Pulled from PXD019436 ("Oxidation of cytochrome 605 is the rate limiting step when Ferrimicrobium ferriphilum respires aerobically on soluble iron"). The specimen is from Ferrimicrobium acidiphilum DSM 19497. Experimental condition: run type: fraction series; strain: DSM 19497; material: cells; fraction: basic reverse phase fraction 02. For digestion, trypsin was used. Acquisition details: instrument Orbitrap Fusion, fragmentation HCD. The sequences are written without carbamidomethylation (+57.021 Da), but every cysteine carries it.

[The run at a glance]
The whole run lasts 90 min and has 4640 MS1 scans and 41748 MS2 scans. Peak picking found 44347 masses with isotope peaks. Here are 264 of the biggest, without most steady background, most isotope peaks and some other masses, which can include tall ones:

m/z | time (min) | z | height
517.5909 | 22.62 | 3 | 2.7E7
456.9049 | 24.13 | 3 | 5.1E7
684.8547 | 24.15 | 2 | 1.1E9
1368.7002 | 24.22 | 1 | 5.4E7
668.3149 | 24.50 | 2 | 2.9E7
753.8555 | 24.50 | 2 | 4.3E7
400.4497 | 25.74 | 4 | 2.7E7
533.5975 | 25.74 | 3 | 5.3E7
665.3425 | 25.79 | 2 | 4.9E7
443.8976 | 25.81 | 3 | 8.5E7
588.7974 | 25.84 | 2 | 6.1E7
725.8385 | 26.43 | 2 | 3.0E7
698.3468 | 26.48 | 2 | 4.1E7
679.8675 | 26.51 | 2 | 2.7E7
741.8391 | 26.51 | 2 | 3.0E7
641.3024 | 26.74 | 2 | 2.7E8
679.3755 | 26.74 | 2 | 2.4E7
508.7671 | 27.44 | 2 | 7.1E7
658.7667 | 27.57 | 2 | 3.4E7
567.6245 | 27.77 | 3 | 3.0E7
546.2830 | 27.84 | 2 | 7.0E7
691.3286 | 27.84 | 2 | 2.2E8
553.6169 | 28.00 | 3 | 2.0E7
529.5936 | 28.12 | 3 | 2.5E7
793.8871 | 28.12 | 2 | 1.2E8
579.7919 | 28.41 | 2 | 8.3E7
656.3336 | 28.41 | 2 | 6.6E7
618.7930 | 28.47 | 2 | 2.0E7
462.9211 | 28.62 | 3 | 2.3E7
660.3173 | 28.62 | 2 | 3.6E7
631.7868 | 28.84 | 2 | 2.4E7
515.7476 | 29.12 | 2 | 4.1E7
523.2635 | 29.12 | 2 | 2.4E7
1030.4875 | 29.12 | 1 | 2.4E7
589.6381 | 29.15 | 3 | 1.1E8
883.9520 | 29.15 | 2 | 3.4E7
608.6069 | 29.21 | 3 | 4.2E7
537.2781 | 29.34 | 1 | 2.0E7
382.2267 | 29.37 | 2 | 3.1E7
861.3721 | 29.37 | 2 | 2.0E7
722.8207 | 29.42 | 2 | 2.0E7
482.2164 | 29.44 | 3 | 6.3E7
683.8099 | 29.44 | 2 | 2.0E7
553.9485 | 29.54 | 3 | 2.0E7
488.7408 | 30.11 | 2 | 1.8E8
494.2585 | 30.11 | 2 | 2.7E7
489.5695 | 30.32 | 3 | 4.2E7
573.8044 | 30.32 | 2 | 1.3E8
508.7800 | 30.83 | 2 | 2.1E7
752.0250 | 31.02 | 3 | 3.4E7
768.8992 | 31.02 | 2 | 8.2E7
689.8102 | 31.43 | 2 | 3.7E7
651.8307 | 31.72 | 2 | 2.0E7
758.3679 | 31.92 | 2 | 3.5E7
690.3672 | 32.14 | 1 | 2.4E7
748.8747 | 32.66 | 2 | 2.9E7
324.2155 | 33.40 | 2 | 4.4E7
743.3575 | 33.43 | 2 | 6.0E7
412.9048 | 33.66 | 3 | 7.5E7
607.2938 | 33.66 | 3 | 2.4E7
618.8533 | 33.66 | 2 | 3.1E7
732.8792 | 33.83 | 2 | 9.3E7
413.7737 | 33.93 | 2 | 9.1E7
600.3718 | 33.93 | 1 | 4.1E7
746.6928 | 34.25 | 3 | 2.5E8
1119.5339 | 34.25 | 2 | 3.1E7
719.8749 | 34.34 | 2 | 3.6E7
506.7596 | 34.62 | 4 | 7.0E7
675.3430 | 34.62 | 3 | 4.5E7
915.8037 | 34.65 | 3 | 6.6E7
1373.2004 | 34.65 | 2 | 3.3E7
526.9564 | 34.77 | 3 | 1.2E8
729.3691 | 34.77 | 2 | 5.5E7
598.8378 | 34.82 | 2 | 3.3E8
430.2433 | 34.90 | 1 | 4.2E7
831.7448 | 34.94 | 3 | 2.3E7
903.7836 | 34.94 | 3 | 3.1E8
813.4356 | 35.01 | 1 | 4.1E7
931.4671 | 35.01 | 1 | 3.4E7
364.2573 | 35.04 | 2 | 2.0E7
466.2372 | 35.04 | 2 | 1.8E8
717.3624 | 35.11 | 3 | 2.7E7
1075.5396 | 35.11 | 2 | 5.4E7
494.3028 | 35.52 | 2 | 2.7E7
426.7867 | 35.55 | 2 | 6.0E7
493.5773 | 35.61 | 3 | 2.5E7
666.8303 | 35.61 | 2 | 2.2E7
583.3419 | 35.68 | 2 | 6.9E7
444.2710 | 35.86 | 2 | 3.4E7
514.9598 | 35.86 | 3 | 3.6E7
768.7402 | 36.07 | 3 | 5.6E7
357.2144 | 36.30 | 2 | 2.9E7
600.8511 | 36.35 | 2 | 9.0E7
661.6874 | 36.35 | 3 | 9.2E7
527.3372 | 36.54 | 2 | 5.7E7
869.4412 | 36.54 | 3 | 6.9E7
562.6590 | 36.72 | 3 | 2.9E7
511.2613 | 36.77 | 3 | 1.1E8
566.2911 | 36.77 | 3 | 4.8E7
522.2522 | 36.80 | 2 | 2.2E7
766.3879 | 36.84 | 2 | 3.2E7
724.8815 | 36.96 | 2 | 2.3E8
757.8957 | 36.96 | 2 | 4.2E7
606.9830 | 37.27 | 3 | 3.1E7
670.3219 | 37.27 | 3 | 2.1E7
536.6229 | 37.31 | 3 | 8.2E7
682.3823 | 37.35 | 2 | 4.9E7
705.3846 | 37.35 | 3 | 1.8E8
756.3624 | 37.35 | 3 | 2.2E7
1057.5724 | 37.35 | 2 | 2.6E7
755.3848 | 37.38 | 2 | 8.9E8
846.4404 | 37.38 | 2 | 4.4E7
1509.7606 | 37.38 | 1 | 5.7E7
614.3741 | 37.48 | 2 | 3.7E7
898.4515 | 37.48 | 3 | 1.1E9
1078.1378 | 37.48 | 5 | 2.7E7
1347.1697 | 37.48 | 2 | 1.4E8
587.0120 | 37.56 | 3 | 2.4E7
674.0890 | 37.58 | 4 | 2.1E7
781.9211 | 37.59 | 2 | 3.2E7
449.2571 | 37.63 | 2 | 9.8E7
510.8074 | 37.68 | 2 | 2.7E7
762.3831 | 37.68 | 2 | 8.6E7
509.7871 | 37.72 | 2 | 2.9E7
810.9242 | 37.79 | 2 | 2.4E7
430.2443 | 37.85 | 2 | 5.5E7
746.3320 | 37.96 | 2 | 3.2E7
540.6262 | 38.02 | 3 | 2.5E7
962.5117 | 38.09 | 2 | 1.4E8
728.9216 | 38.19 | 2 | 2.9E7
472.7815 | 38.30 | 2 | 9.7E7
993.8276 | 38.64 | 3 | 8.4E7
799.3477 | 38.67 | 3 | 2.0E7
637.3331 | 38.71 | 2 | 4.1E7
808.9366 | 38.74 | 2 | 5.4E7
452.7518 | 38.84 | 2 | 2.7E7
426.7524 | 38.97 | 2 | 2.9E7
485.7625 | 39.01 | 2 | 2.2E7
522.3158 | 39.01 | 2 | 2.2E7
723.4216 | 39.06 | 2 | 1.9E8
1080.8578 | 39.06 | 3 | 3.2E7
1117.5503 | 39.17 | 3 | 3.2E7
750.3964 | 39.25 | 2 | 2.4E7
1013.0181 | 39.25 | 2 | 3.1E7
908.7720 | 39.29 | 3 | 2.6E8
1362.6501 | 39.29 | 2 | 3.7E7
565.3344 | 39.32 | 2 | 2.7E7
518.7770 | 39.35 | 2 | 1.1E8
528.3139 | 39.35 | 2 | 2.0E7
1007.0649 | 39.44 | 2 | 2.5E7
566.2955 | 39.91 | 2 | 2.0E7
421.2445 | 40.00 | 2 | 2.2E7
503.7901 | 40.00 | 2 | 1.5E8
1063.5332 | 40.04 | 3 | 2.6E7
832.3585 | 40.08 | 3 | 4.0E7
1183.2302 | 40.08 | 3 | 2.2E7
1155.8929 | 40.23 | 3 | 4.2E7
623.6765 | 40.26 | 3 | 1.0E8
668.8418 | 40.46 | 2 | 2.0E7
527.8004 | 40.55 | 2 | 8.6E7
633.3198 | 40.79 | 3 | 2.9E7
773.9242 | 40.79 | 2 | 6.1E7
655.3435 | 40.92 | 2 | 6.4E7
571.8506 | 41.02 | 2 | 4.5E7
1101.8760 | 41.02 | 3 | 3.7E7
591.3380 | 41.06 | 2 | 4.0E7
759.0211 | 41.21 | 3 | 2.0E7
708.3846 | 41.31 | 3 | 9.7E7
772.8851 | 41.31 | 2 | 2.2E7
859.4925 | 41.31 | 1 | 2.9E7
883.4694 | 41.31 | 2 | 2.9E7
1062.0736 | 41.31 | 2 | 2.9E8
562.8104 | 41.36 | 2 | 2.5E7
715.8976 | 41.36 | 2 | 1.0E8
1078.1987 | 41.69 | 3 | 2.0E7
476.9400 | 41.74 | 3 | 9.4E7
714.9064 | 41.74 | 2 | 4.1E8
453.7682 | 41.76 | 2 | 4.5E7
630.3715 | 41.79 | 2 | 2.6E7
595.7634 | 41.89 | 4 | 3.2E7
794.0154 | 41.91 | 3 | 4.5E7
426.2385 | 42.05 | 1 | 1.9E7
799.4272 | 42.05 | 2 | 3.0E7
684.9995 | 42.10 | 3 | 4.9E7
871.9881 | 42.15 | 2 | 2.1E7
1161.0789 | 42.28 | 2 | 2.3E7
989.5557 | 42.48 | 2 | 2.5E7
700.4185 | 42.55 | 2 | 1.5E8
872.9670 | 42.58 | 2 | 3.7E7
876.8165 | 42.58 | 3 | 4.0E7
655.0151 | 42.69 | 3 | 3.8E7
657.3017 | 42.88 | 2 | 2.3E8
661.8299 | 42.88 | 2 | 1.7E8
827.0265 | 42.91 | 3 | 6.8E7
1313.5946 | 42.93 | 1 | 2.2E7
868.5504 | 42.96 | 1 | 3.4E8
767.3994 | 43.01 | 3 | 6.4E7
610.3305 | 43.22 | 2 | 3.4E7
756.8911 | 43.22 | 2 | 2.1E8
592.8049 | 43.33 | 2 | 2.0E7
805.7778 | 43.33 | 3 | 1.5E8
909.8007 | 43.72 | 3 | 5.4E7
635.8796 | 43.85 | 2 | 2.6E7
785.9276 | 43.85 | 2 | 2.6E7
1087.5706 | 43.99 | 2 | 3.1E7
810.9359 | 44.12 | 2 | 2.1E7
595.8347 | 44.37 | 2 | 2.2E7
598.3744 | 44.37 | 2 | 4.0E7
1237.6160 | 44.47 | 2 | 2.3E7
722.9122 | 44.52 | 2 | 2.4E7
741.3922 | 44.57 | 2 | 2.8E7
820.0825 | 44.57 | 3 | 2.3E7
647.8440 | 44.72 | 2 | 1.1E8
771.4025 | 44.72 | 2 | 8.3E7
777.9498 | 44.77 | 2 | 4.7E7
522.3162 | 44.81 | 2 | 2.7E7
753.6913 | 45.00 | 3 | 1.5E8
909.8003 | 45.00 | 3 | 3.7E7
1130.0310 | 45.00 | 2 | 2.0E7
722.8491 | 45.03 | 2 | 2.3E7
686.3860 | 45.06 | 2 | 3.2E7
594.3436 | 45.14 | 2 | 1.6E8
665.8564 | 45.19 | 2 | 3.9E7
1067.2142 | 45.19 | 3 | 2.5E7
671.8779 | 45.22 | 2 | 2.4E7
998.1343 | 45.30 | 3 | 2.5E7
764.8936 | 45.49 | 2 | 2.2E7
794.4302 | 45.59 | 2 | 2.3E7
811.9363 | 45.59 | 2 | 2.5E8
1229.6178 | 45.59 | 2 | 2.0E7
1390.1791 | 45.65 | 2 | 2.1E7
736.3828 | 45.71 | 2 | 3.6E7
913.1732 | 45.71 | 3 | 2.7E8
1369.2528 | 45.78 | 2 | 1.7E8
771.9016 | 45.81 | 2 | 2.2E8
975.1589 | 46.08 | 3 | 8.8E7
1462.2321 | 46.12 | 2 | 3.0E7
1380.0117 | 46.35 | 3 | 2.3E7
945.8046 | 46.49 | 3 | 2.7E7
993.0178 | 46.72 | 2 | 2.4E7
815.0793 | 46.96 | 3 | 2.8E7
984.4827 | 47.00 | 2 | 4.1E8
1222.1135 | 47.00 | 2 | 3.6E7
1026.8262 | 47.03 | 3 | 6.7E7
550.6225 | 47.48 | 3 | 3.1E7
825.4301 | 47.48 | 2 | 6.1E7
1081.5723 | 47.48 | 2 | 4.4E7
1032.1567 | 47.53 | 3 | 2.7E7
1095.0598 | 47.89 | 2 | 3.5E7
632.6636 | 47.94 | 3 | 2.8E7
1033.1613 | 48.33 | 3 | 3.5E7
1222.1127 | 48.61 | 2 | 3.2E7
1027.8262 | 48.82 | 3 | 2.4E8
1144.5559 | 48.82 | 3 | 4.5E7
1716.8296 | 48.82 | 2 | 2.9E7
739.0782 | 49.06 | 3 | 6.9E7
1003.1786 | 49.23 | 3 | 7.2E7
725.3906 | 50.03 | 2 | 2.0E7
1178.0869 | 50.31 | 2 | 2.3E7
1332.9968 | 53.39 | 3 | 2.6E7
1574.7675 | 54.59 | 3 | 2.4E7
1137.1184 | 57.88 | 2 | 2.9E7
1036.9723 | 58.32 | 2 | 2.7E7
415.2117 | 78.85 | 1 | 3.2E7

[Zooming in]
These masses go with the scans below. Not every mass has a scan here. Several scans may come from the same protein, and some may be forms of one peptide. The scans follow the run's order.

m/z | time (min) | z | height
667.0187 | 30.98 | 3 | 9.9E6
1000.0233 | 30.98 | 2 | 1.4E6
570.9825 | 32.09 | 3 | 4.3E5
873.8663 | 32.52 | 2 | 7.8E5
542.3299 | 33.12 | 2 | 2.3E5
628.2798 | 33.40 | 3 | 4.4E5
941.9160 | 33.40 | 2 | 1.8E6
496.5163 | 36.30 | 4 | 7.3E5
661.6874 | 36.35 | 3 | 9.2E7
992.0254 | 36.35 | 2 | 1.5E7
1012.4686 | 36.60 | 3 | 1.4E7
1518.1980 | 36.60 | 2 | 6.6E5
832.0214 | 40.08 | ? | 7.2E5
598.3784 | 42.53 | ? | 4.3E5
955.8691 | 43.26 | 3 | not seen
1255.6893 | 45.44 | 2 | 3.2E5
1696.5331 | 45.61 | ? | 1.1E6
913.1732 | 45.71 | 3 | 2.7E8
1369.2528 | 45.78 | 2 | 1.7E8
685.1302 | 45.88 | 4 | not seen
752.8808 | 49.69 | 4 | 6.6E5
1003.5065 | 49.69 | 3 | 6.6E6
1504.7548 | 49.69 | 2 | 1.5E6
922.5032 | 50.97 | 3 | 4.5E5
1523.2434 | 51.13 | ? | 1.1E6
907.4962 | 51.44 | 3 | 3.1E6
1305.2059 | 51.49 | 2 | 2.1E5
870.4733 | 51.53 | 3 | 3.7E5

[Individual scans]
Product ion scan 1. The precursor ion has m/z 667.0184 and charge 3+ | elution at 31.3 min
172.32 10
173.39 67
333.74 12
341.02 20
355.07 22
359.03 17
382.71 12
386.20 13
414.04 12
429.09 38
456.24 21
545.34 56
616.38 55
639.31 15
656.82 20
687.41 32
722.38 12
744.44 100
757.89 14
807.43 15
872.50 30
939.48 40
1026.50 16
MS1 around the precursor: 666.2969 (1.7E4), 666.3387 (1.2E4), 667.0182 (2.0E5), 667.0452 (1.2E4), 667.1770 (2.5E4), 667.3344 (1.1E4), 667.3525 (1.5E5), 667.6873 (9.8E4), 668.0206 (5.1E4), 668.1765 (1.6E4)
Suggested sequence: SANLVAHM(+15.99)VSTQGAAGSIIR
Certainty: confident
Also possible: none close
Protein: DUF4232 domain-containing protein (FEAC_03240, A0A0D8FYV9)
Interpreted peaks:
- b4, 386.20
- y5, 545.34
- y6, 616.38
- b13(2+), 656.82
- y7, 687.41
- y14(2+), 722.38
- y8, 744.44
- y15(2+), 757.89
- y16(2+), 807.43
- y9, 872.50
- b9, 939.48
- b10, 1026.50

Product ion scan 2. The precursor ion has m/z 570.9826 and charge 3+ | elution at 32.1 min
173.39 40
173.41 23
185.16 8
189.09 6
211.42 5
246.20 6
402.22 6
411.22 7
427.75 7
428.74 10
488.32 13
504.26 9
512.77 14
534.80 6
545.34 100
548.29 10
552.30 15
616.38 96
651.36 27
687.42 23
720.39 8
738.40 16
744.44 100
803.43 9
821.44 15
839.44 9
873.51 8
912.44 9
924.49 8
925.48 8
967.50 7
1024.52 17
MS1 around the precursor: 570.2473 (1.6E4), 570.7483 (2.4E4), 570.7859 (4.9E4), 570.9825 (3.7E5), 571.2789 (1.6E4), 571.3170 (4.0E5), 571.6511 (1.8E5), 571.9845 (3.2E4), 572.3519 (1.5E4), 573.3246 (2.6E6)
Against scan 1, this peptide measures about 288.11 Da lighter. The peaks in common include scan 1's y5, y6, y7 and y8. Shifted by that mass, divided by the ion's charge: that scan's b9 to 651.36 (b6 here), b10 to 738.40 (b7 here), b13(2+) to 512.77 (b10(2+) here).
Suggested sequence: LVAHMVSTQGAAGSIIR
Certainty: confident
Also possible: none close
Protein: DUF4232 domain-containing protein (FEAC_03240, A0A0D8FYV9)
Interpreted peaks:
- a2, 185.16
- internal ST, 189.09
- b8-H2O(2+), 411.22
- y9-H2O(2+), 427.75
- y4, 488.32
- b10-NH3(2+), 504.26
- b10(2+), 512.77
- y5, 545.34
- b11(2+), 548.29
- b5, 552.30
- y6, 616.38
- b6, 651.36
- y7, 687.42
- b7-H2O, 720.39
- b7, 738.40
- y8, 744.44
- b8-H2O, 821.44
- b8, 839.44
- b9, 967.50
- b10, 1024.52

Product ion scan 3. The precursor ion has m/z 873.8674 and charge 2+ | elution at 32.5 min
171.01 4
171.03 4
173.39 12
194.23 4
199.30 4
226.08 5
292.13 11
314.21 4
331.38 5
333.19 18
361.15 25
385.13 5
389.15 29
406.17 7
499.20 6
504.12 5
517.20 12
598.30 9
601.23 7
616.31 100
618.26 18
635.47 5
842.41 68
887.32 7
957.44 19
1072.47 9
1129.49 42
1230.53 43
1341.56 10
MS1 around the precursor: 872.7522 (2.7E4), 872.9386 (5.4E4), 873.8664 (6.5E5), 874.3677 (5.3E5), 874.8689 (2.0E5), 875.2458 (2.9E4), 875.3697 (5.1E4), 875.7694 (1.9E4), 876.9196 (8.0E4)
Suggested sequence: AN(-17.03)GYQTGDDPEPGEWK
Certainty: likely
Also possible: none close
Protein: Uncharacterized protein (FEAC_19770, A0A0D8FVH6), if the peptide is right
Interpreted peaks:
- b3, 226.08
- internal YQ, 292.13
- y2, 333.19
- a4, 361.15
- b4, 389.15
- b5-H2O, 499.20
- b5, 517.20
- y5-H2O, 598.30
- b6-NH3, 601.23
- y5, 616.31
- b6, 618.26
- y7, 842.41
- b9-H2O, 887.32
- y8, 957.44
- y9, 1072.47
- y10, 1129.49
- y11, 1230.53
- y12-NH3, 1341.56

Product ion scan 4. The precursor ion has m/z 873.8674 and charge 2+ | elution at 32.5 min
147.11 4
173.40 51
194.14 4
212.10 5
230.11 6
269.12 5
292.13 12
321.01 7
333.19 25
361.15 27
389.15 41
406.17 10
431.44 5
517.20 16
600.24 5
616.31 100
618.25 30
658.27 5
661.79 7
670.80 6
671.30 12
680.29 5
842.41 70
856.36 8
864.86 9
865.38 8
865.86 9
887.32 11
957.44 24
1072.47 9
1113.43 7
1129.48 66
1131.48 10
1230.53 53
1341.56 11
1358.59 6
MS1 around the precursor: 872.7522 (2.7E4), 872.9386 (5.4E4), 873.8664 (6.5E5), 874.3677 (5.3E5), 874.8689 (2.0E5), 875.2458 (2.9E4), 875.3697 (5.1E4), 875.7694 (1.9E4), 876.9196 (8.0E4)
Suggested sequence: AN(-17.03)GYQTGDDPEPGEWK
Certainty: likely
Also possible: none close
Protein: Uncharacterized protein (FEAC_19770, A0A0D8FVH6), if the peptide is right
Interpreted peaks:
- y1, 147.11
- internal QT-H2O, 212.10
- internal QT, 230.11
- internal YQ, 292.13
- y2, 333.19
- a4, 361.15
- b4, 389.15
- b5, 517.20
- b6-H2O, 600.24
- y5, 616.31
- b6, 618.25
- y12-H2O(2+), 670.80
- y7, 842.41
- parent-H2O(2+), 864.86
- b9-H2O, 887.32
- y8, 957.44
- y9, 1072.47
- y10, 1129.48
- y11, 1230.53
- y12-NH3, 1341.56
- y12, 1358.59

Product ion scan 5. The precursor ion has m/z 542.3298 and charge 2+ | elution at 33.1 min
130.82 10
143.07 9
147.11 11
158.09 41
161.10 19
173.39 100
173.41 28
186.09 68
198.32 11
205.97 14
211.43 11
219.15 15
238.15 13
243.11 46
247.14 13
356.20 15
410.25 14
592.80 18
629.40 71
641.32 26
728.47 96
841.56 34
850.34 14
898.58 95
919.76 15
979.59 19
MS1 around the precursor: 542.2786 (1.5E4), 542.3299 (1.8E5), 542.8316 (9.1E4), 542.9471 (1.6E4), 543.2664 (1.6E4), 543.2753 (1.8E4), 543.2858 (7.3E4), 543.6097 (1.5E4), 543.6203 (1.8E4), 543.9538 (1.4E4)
Suggested sequence: NAGLVVQAALK
Certainty: confident
Also possible: none close
Protein: Leucine-specific-binding protein (livK, A0A0D8FQH3)
Interpreted peaks:
- y1, 147.11
- a2, 158.09
- b2, 186.09
- b3, 243.11
- b4, 356.20
- y6, 629.40
- y7, 728.47
- y8, 841.56
- y9, 898.58

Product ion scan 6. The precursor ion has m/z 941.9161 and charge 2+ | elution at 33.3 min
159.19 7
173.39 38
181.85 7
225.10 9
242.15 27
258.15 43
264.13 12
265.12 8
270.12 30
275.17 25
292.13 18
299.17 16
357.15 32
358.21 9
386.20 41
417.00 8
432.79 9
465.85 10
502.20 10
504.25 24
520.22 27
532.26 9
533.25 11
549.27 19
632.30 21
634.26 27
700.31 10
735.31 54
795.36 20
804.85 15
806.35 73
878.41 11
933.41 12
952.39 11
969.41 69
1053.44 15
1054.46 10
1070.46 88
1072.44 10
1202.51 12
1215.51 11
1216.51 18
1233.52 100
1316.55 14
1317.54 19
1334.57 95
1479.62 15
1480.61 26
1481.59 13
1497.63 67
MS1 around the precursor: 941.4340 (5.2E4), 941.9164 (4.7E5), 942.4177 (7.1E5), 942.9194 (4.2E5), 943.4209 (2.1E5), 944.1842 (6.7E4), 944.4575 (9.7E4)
Suggested sequence: SGLQYTYTYATNYSHN
Certainty: confident
Also possible: none close
Protein: Leucine-specific-binding protein (livK, A0A0D8FQH3)
Interpreted peaks:
- internal SH, 225.10
- internal LQ, 242.15
- b3, 258.15
- internal QY-CO, 264.13
- internal YT, 265.12
- y2, 270.12
- internal QY, 292.13
- internal GLQ, 299.17
- y3, 357.15
- a4, 358.21
- b4, 386.20
- y4, 520.22
- b5, 549.27
- b6-H2O, 632.30
- y5, 634.26
- y6, 735.31
- b7-H2O, 795.36
- y7, 806.35
- parent-NH3(2+), 933.41
- y8-NH3, 952.39
- y8, 969.41
- y9-NH3, 1053.44
- y9, 1070.46
- y10-H2O, 1215.51
- y10, 1233.52
- y11-H2O, 1316.55
- y11-NH3, 1317.54
- y11, 1334.57
- y12-H2O, 1479.62
- y12-NH3, 1480.61
- y12, 1497.63

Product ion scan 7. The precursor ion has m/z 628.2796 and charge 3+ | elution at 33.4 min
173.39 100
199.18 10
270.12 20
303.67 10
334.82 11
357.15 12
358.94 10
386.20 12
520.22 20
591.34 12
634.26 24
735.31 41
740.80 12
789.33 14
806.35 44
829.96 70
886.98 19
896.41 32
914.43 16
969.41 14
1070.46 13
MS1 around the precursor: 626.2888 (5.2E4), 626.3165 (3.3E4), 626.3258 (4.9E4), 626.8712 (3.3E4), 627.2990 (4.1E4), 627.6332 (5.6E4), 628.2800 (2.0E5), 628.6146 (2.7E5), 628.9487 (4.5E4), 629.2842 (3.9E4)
Same neutral mass as scan 6, in a different charge state and at about the same time. The peaks in common include that scan's y2, y3, y4, y5, y6, y7, y8 and y9.
Suggested sequence: SGLQYTYTYATNYSHN
Certainty: confident
Also possible: none close
Protein: Leucine-specific-binding protein (livK, A0A0D8FQH3)
Interpreted peaks:
- y2, 270.12
- y3, 357.15
- b4, 386.20
- y4, 520.22
- y5, 634.26
- y6, 735.31
- y7-NH3, 789.33
- y7, 806.35
- b8-H2O, 896.41
- b8, 914.43
- y8, 969.41
- y9, 1070.46

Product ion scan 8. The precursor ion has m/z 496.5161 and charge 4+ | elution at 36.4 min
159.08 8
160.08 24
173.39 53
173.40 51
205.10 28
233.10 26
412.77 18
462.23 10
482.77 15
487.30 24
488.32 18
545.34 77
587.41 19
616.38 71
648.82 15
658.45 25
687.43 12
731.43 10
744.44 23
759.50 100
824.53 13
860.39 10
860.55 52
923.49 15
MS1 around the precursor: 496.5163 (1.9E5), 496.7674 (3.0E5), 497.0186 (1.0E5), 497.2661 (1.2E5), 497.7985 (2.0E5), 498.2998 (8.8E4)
Relative to scan 1, the neutral mass is about 16.00 Da lighter. The peaks in common include that scan's y5, y6 and y8. Moved by the same mass, divided by the ion's charge: that scan's b9 to 923.49, b13(2+) to 648.82.
Suggested sequence: SANLVAHMVSTQGAAGSIIR
Certainty: probable
Also possible: none close
Protein: DUF4232 domain-containing protein (FEAC_03240, A0A0D8FYV9)
Interpreted peaks:
- b2, 159.08
- b9(2+), 462.23
- y4, 488.32
- y5, 545.34
- y6, 616.38
- b13(2+), 648.82
- y8, 744.44
- b9, 923.49
Probable co-eluting peptide: MTTALLTLK (2+, m/z 496.30): b2 233.10, y5 587.41, y6 658.45, y7 759.50, y8 860.55

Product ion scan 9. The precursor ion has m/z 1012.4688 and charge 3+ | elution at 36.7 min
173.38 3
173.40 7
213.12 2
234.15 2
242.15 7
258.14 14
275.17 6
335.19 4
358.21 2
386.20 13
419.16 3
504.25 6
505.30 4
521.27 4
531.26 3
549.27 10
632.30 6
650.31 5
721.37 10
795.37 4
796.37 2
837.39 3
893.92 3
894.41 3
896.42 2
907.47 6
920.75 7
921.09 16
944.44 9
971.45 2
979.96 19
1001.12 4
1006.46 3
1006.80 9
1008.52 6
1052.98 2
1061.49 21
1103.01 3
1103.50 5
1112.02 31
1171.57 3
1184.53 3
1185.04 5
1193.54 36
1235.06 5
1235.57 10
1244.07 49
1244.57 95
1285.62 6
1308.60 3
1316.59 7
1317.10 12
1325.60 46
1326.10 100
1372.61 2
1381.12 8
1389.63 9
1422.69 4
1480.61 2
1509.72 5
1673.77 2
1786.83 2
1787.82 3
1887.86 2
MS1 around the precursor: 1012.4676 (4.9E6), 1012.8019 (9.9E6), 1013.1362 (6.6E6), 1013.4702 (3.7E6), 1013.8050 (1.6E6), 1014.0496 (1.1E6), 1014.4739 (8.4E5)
Compared with scan 6, this peptide measures about 1152.57 Da heavier. The peaks in common include scan 6's b3, b4 and b5. Shifted by that mass: scan 6's y2 to 1422.69 (y13 here), y3 to 1509.72 (y14 here), y5 to 1786.83 (y16 here), y6 to 1887.86 (y17 here).
Suggested sequence: SGLQYTYTYATNYSHNYTSVSEGLTSK
Certainty: confident
Also possible: none close
Protein: Leucine-specific-binding protein (livK, A0A0D8FQH3)
Interpreted peaks:
- y2, 234.15
- internal LQ, 242.15
- b3, 258.14
- y3, 335.19
- a4, 358.21
- b4, 386.20
- y5, 505.30
- a5, 521.27
- b5-H2O, 531.26
- b5, 549.27
- b6-H2O, 632.30
- b6, 650.31
- y7, 721.37
- b7-H2O, 795.37
- y16(2+), 893.92
- b8-H2O, 896.42
- y9, 907.47
- y17(2+), 944.44
- y18-NH3(2+), 971.45
- y18(2+), 979.96
- parent-H2O(3+), 1006.46
- parent-NH3(3+), 1006.80
- y10, 1008.52
- y19-NH3(2+), 1052.98
- y19(2+), 1061.49
- y20-H2O(2+), 1103.01
- y20-NH3(2+), 1103.50
- y20(2+), 1112.02
- y11, 1171.57
- y21-H2O(2+), 1184.53
- y21-NH3(2+), 1185.04
- y21(2+), 1193.54
- y22-H2O(2+), 1235.06
- y22-NH3(2+), 1235.57
- y22(2+), 1244.07
- y22(2+) 13C, 1244.57
- y12, 1285.62
- y23-H2O(2+), 1316.59
- y23-NH3(2+), 1317.10
- y23(2+), 1325.60
- y23(2+) 13C, 1326.10
- y24-NH3(2+), 1381.12
- y24(2+), 1389.63
- y13, 1422.69
- y14, 1509.72
- y16, 1786.83
- y16 13C, 1787.82
- y17, 1887.86

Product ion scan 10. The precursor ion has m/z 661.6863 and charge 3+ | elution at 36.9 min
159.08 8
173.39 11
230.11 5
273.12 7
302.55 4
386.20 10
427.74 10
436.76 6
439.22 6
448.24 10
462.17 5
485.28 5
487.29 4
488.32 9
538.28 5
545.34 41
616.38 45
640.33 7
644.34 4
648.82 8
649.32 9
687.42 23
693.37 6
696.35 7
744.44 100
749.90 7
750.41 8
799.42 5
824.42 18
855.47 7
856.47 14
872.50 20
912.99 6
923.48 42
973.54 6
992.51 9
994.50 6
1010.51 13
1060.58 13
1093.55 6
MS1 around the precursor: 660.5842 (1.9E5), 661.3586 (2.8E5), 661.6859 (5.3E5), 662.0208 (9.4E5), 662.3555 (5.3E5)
The same neutral mass as scan 8, in a different charge state and at about the same time. The peaks in common include that scan's b2, b9, b13(2+), y4, y5, y6 and y8.
Suggested sequence: SANLVAHMVSTQGAAGSIIR
Certainty: confident
Also possible: none close
Protein: DUF4232 domain-containing protein (FEAC_03240, A0A0D8FYV9)
Interpreted peaks:
- b2, 159.08
- internal TQ, 230.11
- b3, 273.12
- b4, 386.20
- y9-H2O(2+), 427.74
- internal VAHM, 439.22
- b5, 485.28
- y4, 488.32
- y5, 545.34
- y6, 616.38
- b13(2+), 648.82
- b13(2+) 13C, 649.32
- y7, 687.42
- b7, 693.37
- y8, 744.44
- y15(2+), 749.90
- y16(2+), 799.42
- b8, 824.42
- y9-NH3, 855.47
- y9, 872.50
- y18(2+), 912.99
- b9, 923.48
- y10, 973.54
- b10, 1010.51
- y11, 1060.58
- b11-H2O, 1093.55

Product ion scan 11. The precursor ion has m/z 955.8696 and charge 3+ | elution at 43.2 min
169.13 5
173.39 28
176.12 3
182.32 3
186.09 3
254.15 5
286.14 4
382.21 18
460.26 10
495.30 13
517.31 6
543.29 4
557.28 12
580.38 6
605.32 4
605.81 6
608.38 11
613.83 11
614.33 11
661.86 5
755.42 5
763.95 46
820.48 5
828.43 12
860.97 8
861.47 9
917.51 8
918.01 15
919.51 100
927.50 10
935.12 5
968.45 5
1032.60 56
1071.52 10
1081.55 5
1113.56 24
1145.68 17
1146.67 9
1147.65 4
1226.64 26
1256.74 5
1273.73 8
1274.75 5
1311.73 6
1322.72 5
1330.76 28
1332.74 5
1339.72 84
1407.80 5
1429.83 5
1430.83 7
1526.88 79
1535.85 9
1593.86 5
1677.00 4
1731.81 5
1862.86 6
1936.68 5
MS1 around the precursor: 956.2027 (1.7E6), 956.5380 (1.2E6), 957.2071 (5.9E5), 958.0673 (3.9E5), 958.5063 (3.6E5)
Suggested sequence: KINSEGAQVGELLPVGQILPTSTSVSLK
Certainty: probable
Also possible: none close
Protein: Leucine-specific-binding protein (livK, A0A0D8FQH3)
Interpreted peaks:
- internal VGE, 286.14
- internal PVGQ, 382.21
- y9(2+), 460.26
- internal PVGQI, 495.30
- b11(2+), 557.28
- internal PVGQIL, 608.38
- b12(2+), 613.83
- b12(2+) 13C, 614.33
- b13-NH3(2+), 661.86
- y15(2+), 763.95
- y16(2+), 820.48
- b8, 828.43
- b17(2+), 860.97
- b17(2+) 13C, 861.47
- b18(2+), 917.51
- b18(2+) 13C, 918.01
- y9, 919.51
- b9, 927.50
- y10, 1032.60
- b11, 1113.56
- y11, 1145.68
- y23(2+), 1147.65
- b12, 1226.64
- a13, 1311.73
- y13, 1330.76
- b13, 1339.72
- y14, 1429.83
- y14 13C, 1430.83
- y15, 1526.88
- b15, 1535.85

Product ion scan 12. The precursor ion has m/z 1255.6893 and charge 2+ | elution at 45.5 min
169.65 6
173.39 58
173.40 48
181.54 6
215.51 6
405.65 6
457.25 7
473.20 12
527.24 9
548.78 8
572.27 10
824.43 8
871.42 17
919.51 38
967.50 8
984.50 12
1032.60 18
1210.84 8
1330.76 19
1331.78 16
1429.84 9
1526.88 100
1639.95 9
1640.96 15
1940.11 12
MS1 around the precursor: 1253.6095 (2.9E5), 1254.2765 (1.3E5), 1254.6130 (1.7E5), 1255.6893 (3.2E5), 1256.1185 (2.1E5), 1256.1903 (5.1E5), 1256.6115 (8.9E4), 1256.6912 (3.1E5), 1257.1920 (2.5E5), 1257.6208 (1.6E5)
Against scan 11, this peptide measures about 355.22 Da lighter. Shared peaks include that scan's y9, y10, y13, y14 and y15. Shifted by that mass: that scan's b8 to 473.20 (b5 here), b9 to 572.27 (b6 here), b12 to 871.42 (b9 here), b13 to 984.50 (b10 here).
Suggested sequence: SEGAQVGELLPVGQILPTSTSVSLK
Certainty: probable
Also possible: none close
Protein: Leucine-specific-binding protein (livK, A0A0D8FQH3)
Interpreted peaks:
- b5, 473.20
- b6, 572.27
- b9, 871.42
- y9, 919.51
- b10, 984.50
- y10, 1032.60
- y13, 1330.76
- y14, 1429.84
- y15, 1526.88
- y16, 1639.95
- y16 13C, 1640.96

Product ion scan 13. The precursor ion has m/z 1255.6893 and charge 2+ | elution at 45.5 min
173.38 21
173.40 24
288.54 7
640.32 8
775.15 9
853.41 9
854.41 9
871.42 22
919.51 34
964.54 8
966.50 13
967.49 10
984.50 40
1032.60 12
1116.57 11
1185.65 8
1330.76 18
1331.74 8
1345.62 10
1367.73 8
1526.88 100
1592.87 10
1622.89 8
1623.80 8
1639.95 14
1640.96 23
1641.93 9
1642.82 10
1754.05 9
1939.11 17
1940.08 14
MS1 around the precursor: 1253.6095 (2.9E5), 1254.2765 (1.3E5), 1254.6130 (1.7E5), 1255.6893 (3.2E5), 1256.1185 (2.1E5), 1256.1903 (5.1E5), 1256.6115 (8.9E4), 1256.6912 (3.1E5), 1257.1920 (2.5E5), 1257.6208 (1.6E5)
The same precursor as scan 12 and at about the same time. Shared peaks include that scan's b9, b10, y9, y10, y13, y15 and y16.
Suggested sequence: SEGAQVGELLPVGQILPTSTSVSLK
Certainty: probable
Also possible: none close
Protein: Leucine-specific-binding protein (livK, A0A0D8FQH3)
Interpreted peaks:
- b9-H2O, 853.41
- b9-H2O 13C, 854.41
- b9, 871.42
- y9, 919.51
- b10-H2O, 966.50
- b10, 984.50
- y10, 1032.60
- y13, 1330.76
- y15, 1526.88
- y16, 1639.95
- y16 13C, 1640.96
- y19, 1939.11

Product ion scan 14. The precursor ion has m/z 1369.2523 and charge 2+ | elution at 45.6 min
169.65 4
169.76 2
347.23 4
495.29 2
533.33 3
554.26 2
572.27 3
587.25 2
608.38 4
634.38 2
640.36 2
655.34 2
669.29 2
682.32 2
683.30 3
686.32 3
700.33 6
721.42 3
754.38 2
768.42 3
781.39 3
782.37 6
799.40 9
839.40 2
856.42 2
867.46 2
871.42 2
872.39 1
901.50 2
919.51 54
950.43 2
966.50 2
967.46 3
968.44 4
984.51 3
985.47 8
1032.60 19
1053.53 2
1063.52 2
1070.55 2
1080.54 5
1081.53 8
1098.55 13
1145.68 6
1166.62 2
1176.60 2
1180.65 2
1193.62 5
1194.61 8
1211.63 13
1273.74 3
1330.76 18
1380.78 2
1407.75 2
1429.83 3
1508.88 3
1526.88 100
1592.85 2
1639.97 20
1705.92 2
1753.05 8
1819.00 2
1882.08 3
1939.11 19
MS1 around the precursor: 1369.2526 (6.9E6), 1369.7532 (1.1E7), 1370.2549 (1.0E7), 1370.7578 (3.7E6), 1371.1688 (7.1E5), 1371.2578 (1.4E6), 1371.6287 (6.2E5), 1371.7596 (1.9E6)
Against scan 11, the neutral mass is about 128.10 Da lighter. Shared peaks include scan 11's y9, y10, y11, y13, y14 and y15. Moved by the same mass: scan 11's b8 to 700.33 (b7 here), b9 to 799.40 (b8 here), b11 to 985.47 (b10 here), b12 to 1098.55 (b11 here), b13 to 1211.63 (b12 here).
Suggested sequence: INSEGAQVGELLPVGQILPTSTSVSLK
Certainty: confident
Also possible: none close
Protein: Leucine-specific-binding protein (livK, A0A0D8FQH3)
Interpreted peaks:
- y3, 347.23
- internal PVGQI, 495.29
- y5, 533.33
- b6-H2O, 554.26
- b6, 572.27
- internal PVGQIL, 608.38
- y6, 634.38
- b7-H2O, 682.32
- b7-NH3, 683.30
- b7, 700.33
- b8-H2O, 781.39
- b8-NH3, 782.37
- b8, 799.40
- b9-NH3, 839.40
- b9, 856.42
- y9-H2O, 901.50
- y9, 919.51
- b10-H2O, 967.46
- b10-NH3, 968.44
- b10, 985.47
- y10, 1032.60
- a11, 1070.55
- b11-H2O, 1080.54
- b11-NH3, 1081.53
- b11, 1098.55
- y11, 1145.68
- b12-H2O, 1193.62
- b12-NH3, 1194.61
- b12, 1211.63
- y12, 1273.74
- y13, 1330.76
- b14, 1407.75
- y14, 1429.83
- y15-H2O, 1508.88
- y15, 1526.88
- b16, 1592.85
- y16, 1639.97
- b17, 1705.92
- y17, 1753.05
- b18, 1819.00
- y18, 1882.08
- y19, 1939.11

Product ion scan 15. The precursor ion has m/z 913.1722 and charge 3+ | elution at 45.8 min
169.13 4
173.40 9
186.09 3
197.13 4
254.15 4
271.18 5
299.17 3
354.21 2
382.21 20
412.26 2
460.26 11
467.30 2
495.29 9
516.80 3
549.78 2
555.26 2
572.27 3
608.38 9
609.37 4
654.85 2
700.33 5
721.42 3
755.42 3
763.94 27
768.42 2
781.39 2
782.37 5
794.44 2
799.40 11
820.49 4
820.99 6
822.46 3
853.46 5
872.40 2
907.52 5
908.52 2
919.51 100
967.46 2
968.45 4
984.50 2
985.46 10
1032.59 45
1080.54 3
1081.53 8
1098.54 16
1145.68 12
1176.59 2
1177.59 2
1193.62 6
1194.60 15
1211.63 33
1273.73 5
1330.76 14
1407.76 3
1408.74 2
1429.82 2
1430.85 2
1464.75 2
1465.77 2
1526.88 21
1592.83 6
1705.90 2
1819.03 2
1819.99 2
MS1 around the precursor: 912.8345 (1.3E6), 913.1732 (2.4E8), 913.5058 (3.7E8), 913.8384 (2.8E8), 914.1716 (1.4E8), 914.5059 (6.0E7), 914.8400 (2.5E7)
Same neutral mass as scan 14, in a different charge state and at about the same time. Shared peaks include that scan's b17, y9, y10, y11, y12, y13, y14 and y15.
Suggested sequence: INSEGAQVGELLPVGQILPTSTSVSLK
Certainty: confident
Also possible: none close
Protein: Leucine-specific-binding protein (livK, A0A0D8FQH3)
Interpreted peaks:
- internal PV-CO, 169.13
- internal GQ, 186.09
- internal PV, 197.13
- internal PVG, 254.15
- internal AQV, 299.17
- internal PVGQ, 382.21
- y9(2+), 460.26
- internal PVGQI, 495.29
- y10(2+), 516.80
- b6, 572.27
- internal PVGQIL, 608.38
- b7, 700.33
- y15(2+), 763.94
- b8-H2O, 781.39
- b8-NH3, 782.37
- b8, 799.40
- y16(2+), 820.49
- y16(2+) 13C, 820.99
- y8, 822.46
- y9, 919.51
- b10-H2O, 967.46
- b10, 985.46
- y10, 1032.59
- b11-H2O, 1080.54
- b11-NH3, 1081.53
- b11, 1098.54
- y11, 1145.68
- b12-H2O, 1193.62
- b12-NH3, 1194.60
- b12, 1211.63
- y12, 1273.73
- y13, 1330.76
- b14, 1407.76
- y14, 1429.82
- y15, 1526.88
- b16, 1592.83
- b17, 1705.90

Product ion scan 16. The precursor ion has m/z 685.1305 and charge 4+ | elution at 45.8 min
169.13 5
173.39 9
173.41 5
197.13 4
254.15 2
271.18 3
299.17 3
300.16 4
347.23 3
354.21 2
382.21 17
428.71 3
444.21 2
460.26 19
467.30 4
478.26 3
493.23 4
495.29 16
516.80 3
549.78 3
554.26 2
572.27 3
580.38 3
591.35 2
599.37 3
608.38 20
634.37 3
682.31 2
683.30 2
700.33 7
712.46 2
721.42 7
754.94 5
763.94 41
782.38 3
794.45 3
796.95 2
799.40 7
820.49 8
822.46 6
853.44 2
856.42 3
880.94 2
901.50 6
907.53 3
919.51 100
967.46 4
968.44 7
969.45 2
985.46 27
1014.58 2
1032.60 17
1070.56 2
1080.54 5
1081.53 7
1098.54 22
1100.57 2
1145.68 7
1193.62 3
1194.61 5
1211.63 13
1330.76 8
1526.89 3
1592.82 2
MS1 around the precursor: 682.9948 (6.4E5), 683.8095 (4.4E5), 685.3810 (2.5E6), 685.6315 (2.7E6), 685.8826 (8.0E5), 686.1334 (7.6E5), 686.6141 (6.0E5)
The same neutral mass as scan 15, at another charge and at about the same time. Shared peaks include scan 15's y9(2+), y10, y10(2+), y11, y13, y15, y15(2+) and y16(2+).
Suggested sequence: INSEGAQVGELLPVGQILPTSTSVSLK
Certainty: confident
Also possible: none close
Protein: Leucine-specific-binding protein (livK, A0A0D8FQH3)
Interpreted peaks:
- internal PV-CO, 169.13
- internal PV, 197.13
- internal PVG, 254.15
- internal AQV, 299.17
- internal GEL, 300.16
- y3, 347.23
- internal PVGQ, 382.21
- b4, 444.21
- y9(2+), 460.26
- internal PVGQI, 495.29
- y10(2+), 516.80
- b6-H2O, 554.26
- b6, 572.27
- internal PVGQIL, 608.38
- y6, 634.37
- b7-H2O, 682.31
- b7-NH3, 683.30
- b7, 700.33
- y7, 721.42
- y15-H2O(2+), 754.94
- y15(2+), 763.94
- b8-NH3, 782.38
- b8, 799.40
- y16(2+), 820.49
- y8, 822.46
- b9, 856.42
- y9-H2O, 901.50
- y9, 919.51
- b10-H2O, 967.46
- b10-NH3, 968.44
- b10, 985.46
- y10-H2O, 1014.58
- y10, 1032.60
- b11-H2O, 1080.54
- b11-NH3, 1081.53
- b11, 1098.54
- y11, 1145.68
- b12-H2O, 1193.62
- b12-NH3, 1194.61
- b12, 1211.63
- y13, 1330.76
- y15, 1526.89
- b16, 1592.82

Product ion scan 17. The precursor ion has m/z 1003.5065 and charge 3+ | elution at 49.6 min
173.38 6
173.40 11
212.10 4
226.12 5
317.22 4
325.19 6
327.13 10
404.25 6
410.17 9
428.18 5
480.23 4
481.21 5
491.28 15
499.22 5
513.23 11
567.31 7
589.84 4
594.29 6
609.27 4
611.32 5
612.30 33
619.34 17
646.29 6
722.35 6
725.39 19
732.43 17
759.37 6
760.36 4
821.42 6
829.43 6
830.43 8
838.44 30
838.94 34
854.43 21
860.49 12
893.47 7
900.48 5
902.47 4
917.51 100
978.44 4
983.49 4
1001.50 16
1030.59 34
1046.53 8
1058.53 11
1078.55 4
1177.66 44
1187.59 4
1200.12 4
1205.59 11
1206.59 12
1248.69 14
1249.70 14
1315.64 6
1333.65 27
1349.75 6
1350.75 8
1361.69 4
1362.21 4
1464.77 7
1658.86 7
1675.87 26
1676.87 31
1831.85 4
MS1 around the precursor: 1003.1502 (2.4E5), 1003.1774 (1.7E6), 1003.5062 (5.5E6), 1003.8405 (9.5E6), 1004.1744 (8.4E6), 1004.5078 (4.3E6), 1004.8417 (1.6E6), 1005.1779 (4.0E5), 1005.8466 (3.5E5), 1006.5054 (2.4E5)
Suggested sequence: ATN(+0.98)PGAVLEFGFQPNDTAFLGQLQSSGIK
Certainty: probable
Also possible: none close
Protein: Leucine-specific-binding protein (livK, A0A0D8FQH3)
Interpreted peaks:
- internal PN, 212.10
- internal QP, 226.12
- y3, 317.22
- internal PGAV, 325.19
- internal PND, 327.13
- y4, 404.25
- internal PNDT, 428.18
- internal FGFQ, 480.23
- internal EFGF, 481.21
- y5, 491.28
- internal PNDTA, 499.22
- b6, 513.23
- internal PGAVLE, 567.31
- b7-H2O, 594.29
- b7, 612.30
- y6, 619.34
- internal PNDTAF, 646.29
- b8, 725.39
- y7, 732.43
- y16-H2O(2+), 829.43
- y16(2+), 838.44
- y16(2+) 13C, 838.94
- b9, 854.43
- y8, 860.49
- y17-H2O(2+), 893.47
- y9-NH3, 900.48
- y17(2+), 902.47
- y9, 917.51
- b10-H2O, 983.49
- b10, 1001.50
- y10, 1030.59
- b11, 1058.53
- y11, 1177.66
- b12-H2O, 1187.59
- b12, 1205.59
- b12 13C, 1206.59
- y12, 1248.69
- y12 13C, 1249.70
- b13-H2O, 1315.64
- b13, 1333.65
- y13, 1349.75
- y13 13C, 1350.75
- y14, 1464.77
- y16-NH3, 1658.86
- y16, 1675.87
- y16 13C, 1676.87
- b18, 1831.85

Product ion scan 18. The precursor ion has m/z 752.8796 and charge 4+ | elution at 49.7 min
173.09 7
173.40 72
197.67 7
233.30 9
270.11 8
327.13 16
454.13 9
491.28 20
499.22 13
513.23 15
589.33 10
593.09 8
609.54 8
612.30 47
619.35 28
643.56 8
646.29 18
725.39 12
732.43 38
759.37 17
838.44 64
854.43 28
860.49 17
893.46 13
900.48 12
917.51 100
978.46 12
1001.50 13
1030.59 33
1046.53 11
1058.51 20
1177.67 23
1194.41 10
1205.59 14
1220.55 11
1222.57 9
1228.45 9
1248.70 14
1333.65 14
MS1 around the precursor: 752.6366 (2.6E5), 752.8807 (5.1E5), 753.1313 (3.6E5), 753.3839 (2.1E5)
Same neutral mass as scan 17, in a different charge state and at about the same time. Shared peaks include scan 17's y6, y7, y8, y9, y10, y11, y12 and y16(2+).
Suggested sequence: ATN(+0.98)PGAVLEFGFQPNDTAFLGQLQSSGIK
Certainty: probable
Also possible: none close
Protein: Leucine-specific-binding protein (livK, A0A0D8FQH3)
Interpreted peaks:
- b2, 173.09
- b3-H2O, 270.11
- internal PND, 327.13
- y5, 491.28
- internal PNDTA, 499.22
- b6, 513.23
- y11(2+), 589.33
- b7, 612.30
- y6, 619.35
- internal PNDTAF, 646.29
- b8, 725.39
- y7, 732.43
- y16(2+), 838.44
- b9, 854.43
- y8, 860.49
- y17-H2O(2+), 893.46
- y9-NH3, 900.48
- y9, 917.51
- b10, 1001.50
- y10, 1030.59
- b11, 1058.51
- y11, 1177.67
- b12, 1205.59
- y12, 1248.70
- b13, 1333.65

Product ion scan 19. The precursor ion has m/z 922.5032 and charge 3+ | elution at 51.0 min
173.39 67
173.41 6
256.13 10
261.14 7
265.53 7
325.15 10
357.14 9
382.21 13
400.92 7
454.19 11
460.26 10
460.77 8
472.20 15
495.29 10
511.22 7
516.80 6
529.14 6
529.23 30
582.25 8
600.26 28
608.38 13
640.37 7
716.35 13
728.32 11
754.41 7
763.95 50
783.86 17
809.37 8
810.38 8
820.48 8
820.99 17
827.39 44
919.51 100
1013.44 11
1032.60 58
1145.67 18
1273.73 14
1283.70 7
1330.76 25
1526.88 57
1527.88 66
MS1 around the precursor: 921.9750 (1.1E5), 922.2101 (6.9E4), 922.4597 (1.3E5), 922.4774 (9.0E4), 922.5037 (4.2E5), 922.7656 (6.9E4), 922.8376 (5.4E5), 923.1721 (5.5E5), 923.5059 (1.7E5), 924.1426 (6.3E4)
Relative to scan 15, this peptide measures about 27.99 Da heavier. The peaks in common include scan 15's y10, y10(2+), y11, y12, y13, y15, y15(2+) and y16(2+). Shifted by that mass: scan 15's b6 to 600.26, b7 to 728.32, b8 to 827.39, b10 to 1013.44.
Suggested sequence: (+27.99)-INSEGAQVGELLPVGQILPTSTSVSLK
Certainty: probable
Also possible: none close
Protein: Leucine-specific-binding protein (livK, A0A0D8FQH3)
Interpreted peaks:
- b2, 256.13
- b3-H2O, 325.15
- internal PVGQ, 382.21
- b4-H2O, 454.19
- y9(2+), 460.26
- b4, 472.20
- internal PVGQI, 495.29
- b5-H2O, 511.22
- y10(2+), 516.80
- b5, 529.23
- b6-H2O, 582.25
- b6, 600.26
- internal PVGQIL, 608.38
- b7, 728.32
- y15(2+), 763.95
- b8-H2O, 809.37
- y16(2+), 820.48
- b8, 827.39
- y9, 919.51
- b10, 1013.44
- y10, 1032.60
- y11, 1145.67
- y12, 1273.73
- y13, 1330.76
- y15, 1526.88
- y15 13C, 1527.88

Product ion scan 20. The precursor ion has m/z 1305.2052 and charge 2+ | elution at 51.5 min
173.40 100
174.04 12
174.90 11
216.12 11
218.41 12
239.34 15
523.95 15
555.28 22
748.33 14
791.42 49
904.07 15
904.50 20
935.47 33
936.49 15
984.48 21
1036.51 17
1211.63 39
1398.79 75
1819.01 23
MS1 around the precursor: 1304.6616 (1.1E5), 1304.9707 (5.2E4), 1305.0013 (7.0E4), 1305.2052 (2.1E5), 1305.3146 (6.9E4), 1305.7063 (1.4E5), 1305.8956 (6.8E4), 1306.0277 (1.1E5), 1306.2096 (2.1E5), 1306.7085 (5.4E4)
Compared with scan 14, the neutral mass is about 128.09 Da lighter. Shared peaks include that scan's b12 and b18. Moved by the same mass: that scan's y9 to 791.42 (y8 here), y10 to 904.50 (y9 here), y15 to 1398.79 (y14 here).
Suggested sequence: INSEGAQVGELLPVGQILPTSTSVSL
Certainty: possible
Also possible: none close
Protein: Leucine-specific-binding protein (livK, A0A0D8FQH3), if the peptide is right
Interpreted peaks:
- y8, 791.42
- y9, 904.50
- b12, 1211.63
- y14, 1398.79
- b18, 1819.01

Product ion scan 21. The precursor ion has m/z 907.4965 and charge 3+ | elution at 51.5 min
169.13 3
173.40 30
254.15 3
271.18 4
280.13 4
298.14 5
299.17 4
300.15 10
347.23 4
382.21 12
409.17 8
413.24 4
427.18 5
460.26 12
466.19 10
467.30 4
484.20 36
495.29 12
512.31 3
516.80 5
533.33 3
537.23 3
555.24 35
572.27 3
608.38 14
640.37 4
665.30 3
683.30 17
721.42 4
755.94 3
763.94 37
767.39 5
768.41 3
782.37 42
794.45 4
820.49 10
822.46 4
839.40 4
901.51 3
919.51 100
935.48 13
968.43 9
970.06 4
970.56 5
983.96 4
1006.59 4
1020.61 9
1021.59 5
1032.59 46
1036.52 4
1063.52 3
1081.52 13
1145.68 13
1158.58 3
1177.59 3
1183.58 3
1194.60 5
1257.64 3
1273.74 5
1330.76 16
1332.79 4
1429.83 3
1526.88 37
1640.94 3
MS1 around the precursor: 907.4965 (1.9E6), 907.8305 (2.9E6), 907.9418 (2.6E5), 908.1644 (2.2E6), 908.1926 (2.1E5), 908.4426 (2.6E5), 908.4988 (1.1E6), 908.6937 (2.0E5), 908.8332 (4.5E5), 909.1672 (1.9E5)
Relative to scan 14, the neutral mass is about 17.02 Da lighter. Recurring here: scan 14's y5, y9, y10, y11, y12, y13, y14 and y15. Moved by the same mass: scan 14's b6 to 555.24, b7 to 683.30, b8 to 782.37, b9 to 839.40, b10 to 968.43.
Suggested sequence: IN(-17.03)SEGAQVGELLPVGQILPTSTSVSLK
Certainty: likely
Also possible: none close
Protein: Leucine-specific-binding protein (livK, A0A0D8FQH3), if the peptide is right
Interpreted peaks:
- internal PVG, 254.15
- b3-H2O, 280.13
- b3, 298.14
- internal AQV, 299.17
- internal GEL, 300.15
- y3, 347.23
- internal PVGQ, 382.21
- b4-H2O, 409.17
- internal GELL, 413.24
- b4, 427.18
- y9(2+), 460.26
- b5-H2O, 466.19
- b5, 484.20
- internal PVGQI, 495.29
- y10(2+), 516.80
- y5, 533.33
- b6-H2O, 537.23
- b6, 555.24
- internal PVGQIL, 608.38
- b7-H2O, 665.30
- b7, 683.30
- y15(2+), 763.94
- b8, 782.37
- y16(2+), 820.49
- y8, 822.46
- b9, 839.40
- y9, 919.51
- b10, 968.43
- y19(2+), 970.06
- y19(2+) 13C, 970.56
- y10, 1032.59
- b11, 1081.52
- y11, 1145.68
- b12, 1194.60
- y12, 1273.74
- y13, 1330.76
- y14, 1429.83
- y15, 1526.88

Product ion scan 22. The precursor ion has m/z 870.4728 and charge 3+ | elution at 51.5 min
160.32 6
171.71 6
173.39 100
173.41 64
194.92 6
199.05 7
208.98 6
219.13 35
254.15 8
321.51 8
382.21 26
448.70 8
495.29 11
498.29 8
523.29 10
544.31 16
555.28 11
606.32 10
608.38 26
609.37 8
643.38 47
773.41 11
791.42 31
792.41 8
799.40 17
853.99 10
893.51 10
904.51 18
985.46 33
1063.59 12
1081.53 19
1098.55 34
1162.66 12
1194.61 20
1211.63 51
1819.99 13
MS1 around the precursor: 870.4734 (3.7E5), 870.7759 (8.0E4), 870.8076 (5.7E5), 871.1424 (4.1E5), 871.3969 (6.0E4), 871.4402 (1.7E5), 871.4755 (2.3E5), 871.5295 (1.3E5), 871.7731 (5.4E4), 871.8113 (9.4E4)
Against scan 14, this peptide measures about 128.09 Da lighter. Recurring here: that scan's b8, b10, b11 and b12. Shifted by that mass: that scan's y3 to 219.13 (y2 here), y9 to 791.42 (y8 here), y10 to 904.51 (y9 here).
Suggested sequence: INSEGAQVGELLPVGQILPTSTSVSL
Certainty: probable
Also possible: none close
Protein: Leucine-specific-binding protein (livK, A0A0D8FQH3)
Interpreted peaks:
- y2, 219.13
- internal PVG, 254.15
- internal PVGQ, 382.21
- internal PVGQI, 495.29
- internal PVGQIL, 608.38
- y8-H2O, 773.41
- y8, 791.42
- b8, 799.40
- y9, 904.51
- b10, 985.46
- b11-NH3, 1081.53
- b11, 1098.55
- b12-NH3, 1194.61
- b12, 1211.63

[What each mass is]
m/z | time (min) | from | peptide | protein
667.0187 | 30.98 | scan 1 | SANLVAHM(+15.99)VSTQGAAGSIIR | DUF4232 domain-containing protein (A0A0D8FYV9)
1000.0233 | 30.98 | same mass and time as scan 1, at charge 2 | SANLVAHM(+15.99)VSTQGAAGSIIR | DUF4232 domain-containing protein (A0A0D8FYV9)
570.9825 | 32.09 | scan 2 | LVAHMVSTQGAAGSIIR | DUF4232 domain-containing protein (A0A0D8FYV9)
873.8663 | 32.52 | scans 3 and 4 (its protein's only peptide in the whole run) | AN(-17.03)GYQTGDDPEPGEWK (uncertain) | Uncharacterized protein (A0A0D8FVH6), if the peptide is right (rests on one peptide)
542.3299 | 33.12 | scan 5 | NAGLVVQAALK | livK
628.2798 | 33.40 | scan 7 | SGLQYTYTYATNYSHN | livK
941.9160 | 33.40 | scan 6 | SGLQYTYTYATNYSHN | livK
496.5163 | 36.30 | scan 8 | SANLVAHMVSTQGAAGSIIR | DUF4232 domain-containing protein (A0A0D8FYV9)
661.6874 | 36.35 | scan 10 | SANLVAHMVSTQGAAGSIIR | DUF4232 domain-containing protein (A0A0D8FYV9)
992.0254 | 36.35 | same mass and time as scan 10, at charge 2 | SANLVAHMVSTQGAAGSIIR | DUF4232 domain-containing protein (A0A0D8FYV9)
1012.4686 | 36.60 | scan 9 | SGLQYTYTYATNYSHNYTSVSEGLTSK | livK
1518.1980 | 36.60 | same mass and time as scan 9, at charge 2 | SGLQYTYTYATNYSHNYTSVSEGLTSK | livK
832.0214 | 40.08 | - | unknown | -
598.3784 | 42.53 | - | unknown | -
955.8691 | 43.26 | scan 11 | KINSEGAQVGELLPVGQILPTSTSVSLK | livK
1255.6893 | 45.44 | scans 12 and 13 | SEGAQVGELLPVGQILPTSTSVSLK | livK
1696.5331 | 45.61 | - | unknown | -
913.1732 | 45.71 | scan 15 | INSEGAQVGELLPVGQILPTSTSVSLK | livK
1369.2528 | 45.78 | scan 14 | INSEGAQVGELLPVGQILPTSTSVSLK | livK
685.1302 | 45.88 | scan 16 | INSEGAQVGELLPVGQILPTSTSVSLK | livK
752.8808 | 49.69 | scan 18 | ATN(+0.98)PGAVLEFGFQPNDTAFLGQLQSSGIK | livK
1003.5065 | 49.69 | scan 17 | ATN(+0.98)PGAVLEFGFQPNDTAFLGQLQSSGIK | livK
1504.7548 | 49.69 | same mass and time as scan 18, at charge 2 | ATN(+0.98)PGAVLEFGFQPNDTAFLGQLQSSGIK | livK
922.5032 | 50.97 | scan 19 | (+27.99)-INSEGAQVGELLPVGQILPTSTSVSLK | livK
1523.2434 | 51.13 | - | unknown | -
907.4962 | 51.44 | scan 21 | IN(-17.03)SEGAQVGELLPVGQILPTSTSVSLK (uncertain) | livK, if the peptide is right
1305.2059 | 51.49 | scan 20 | INSEGAQVGELLPVGQILPTSTSVSL (uncertain) | livK, if the peptide is right
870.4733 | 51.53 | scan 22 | INSEGAQVGELLPVGQILPTSTSVSL | livK

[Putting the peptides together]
- Scans 1, 2, 8 and 10: 2 peptides of DUF4232 domain-containing protein (FEAC_03240, A0A0D8FYV9). These scans cover residues 73-92 of its 212 residues.
- Scans 5, 6, 7, 9, 11, 12, 13, 14, 15, 16, 17, 18, 19 and 22: 8 peptides of Leucine-specific-binding protein (livK, A0A0D8FQH3). These scans cover residues 238-266, 289-315, 338-348 and 377-404 of its 421 residues. Scans 20 and 21 may belong here too.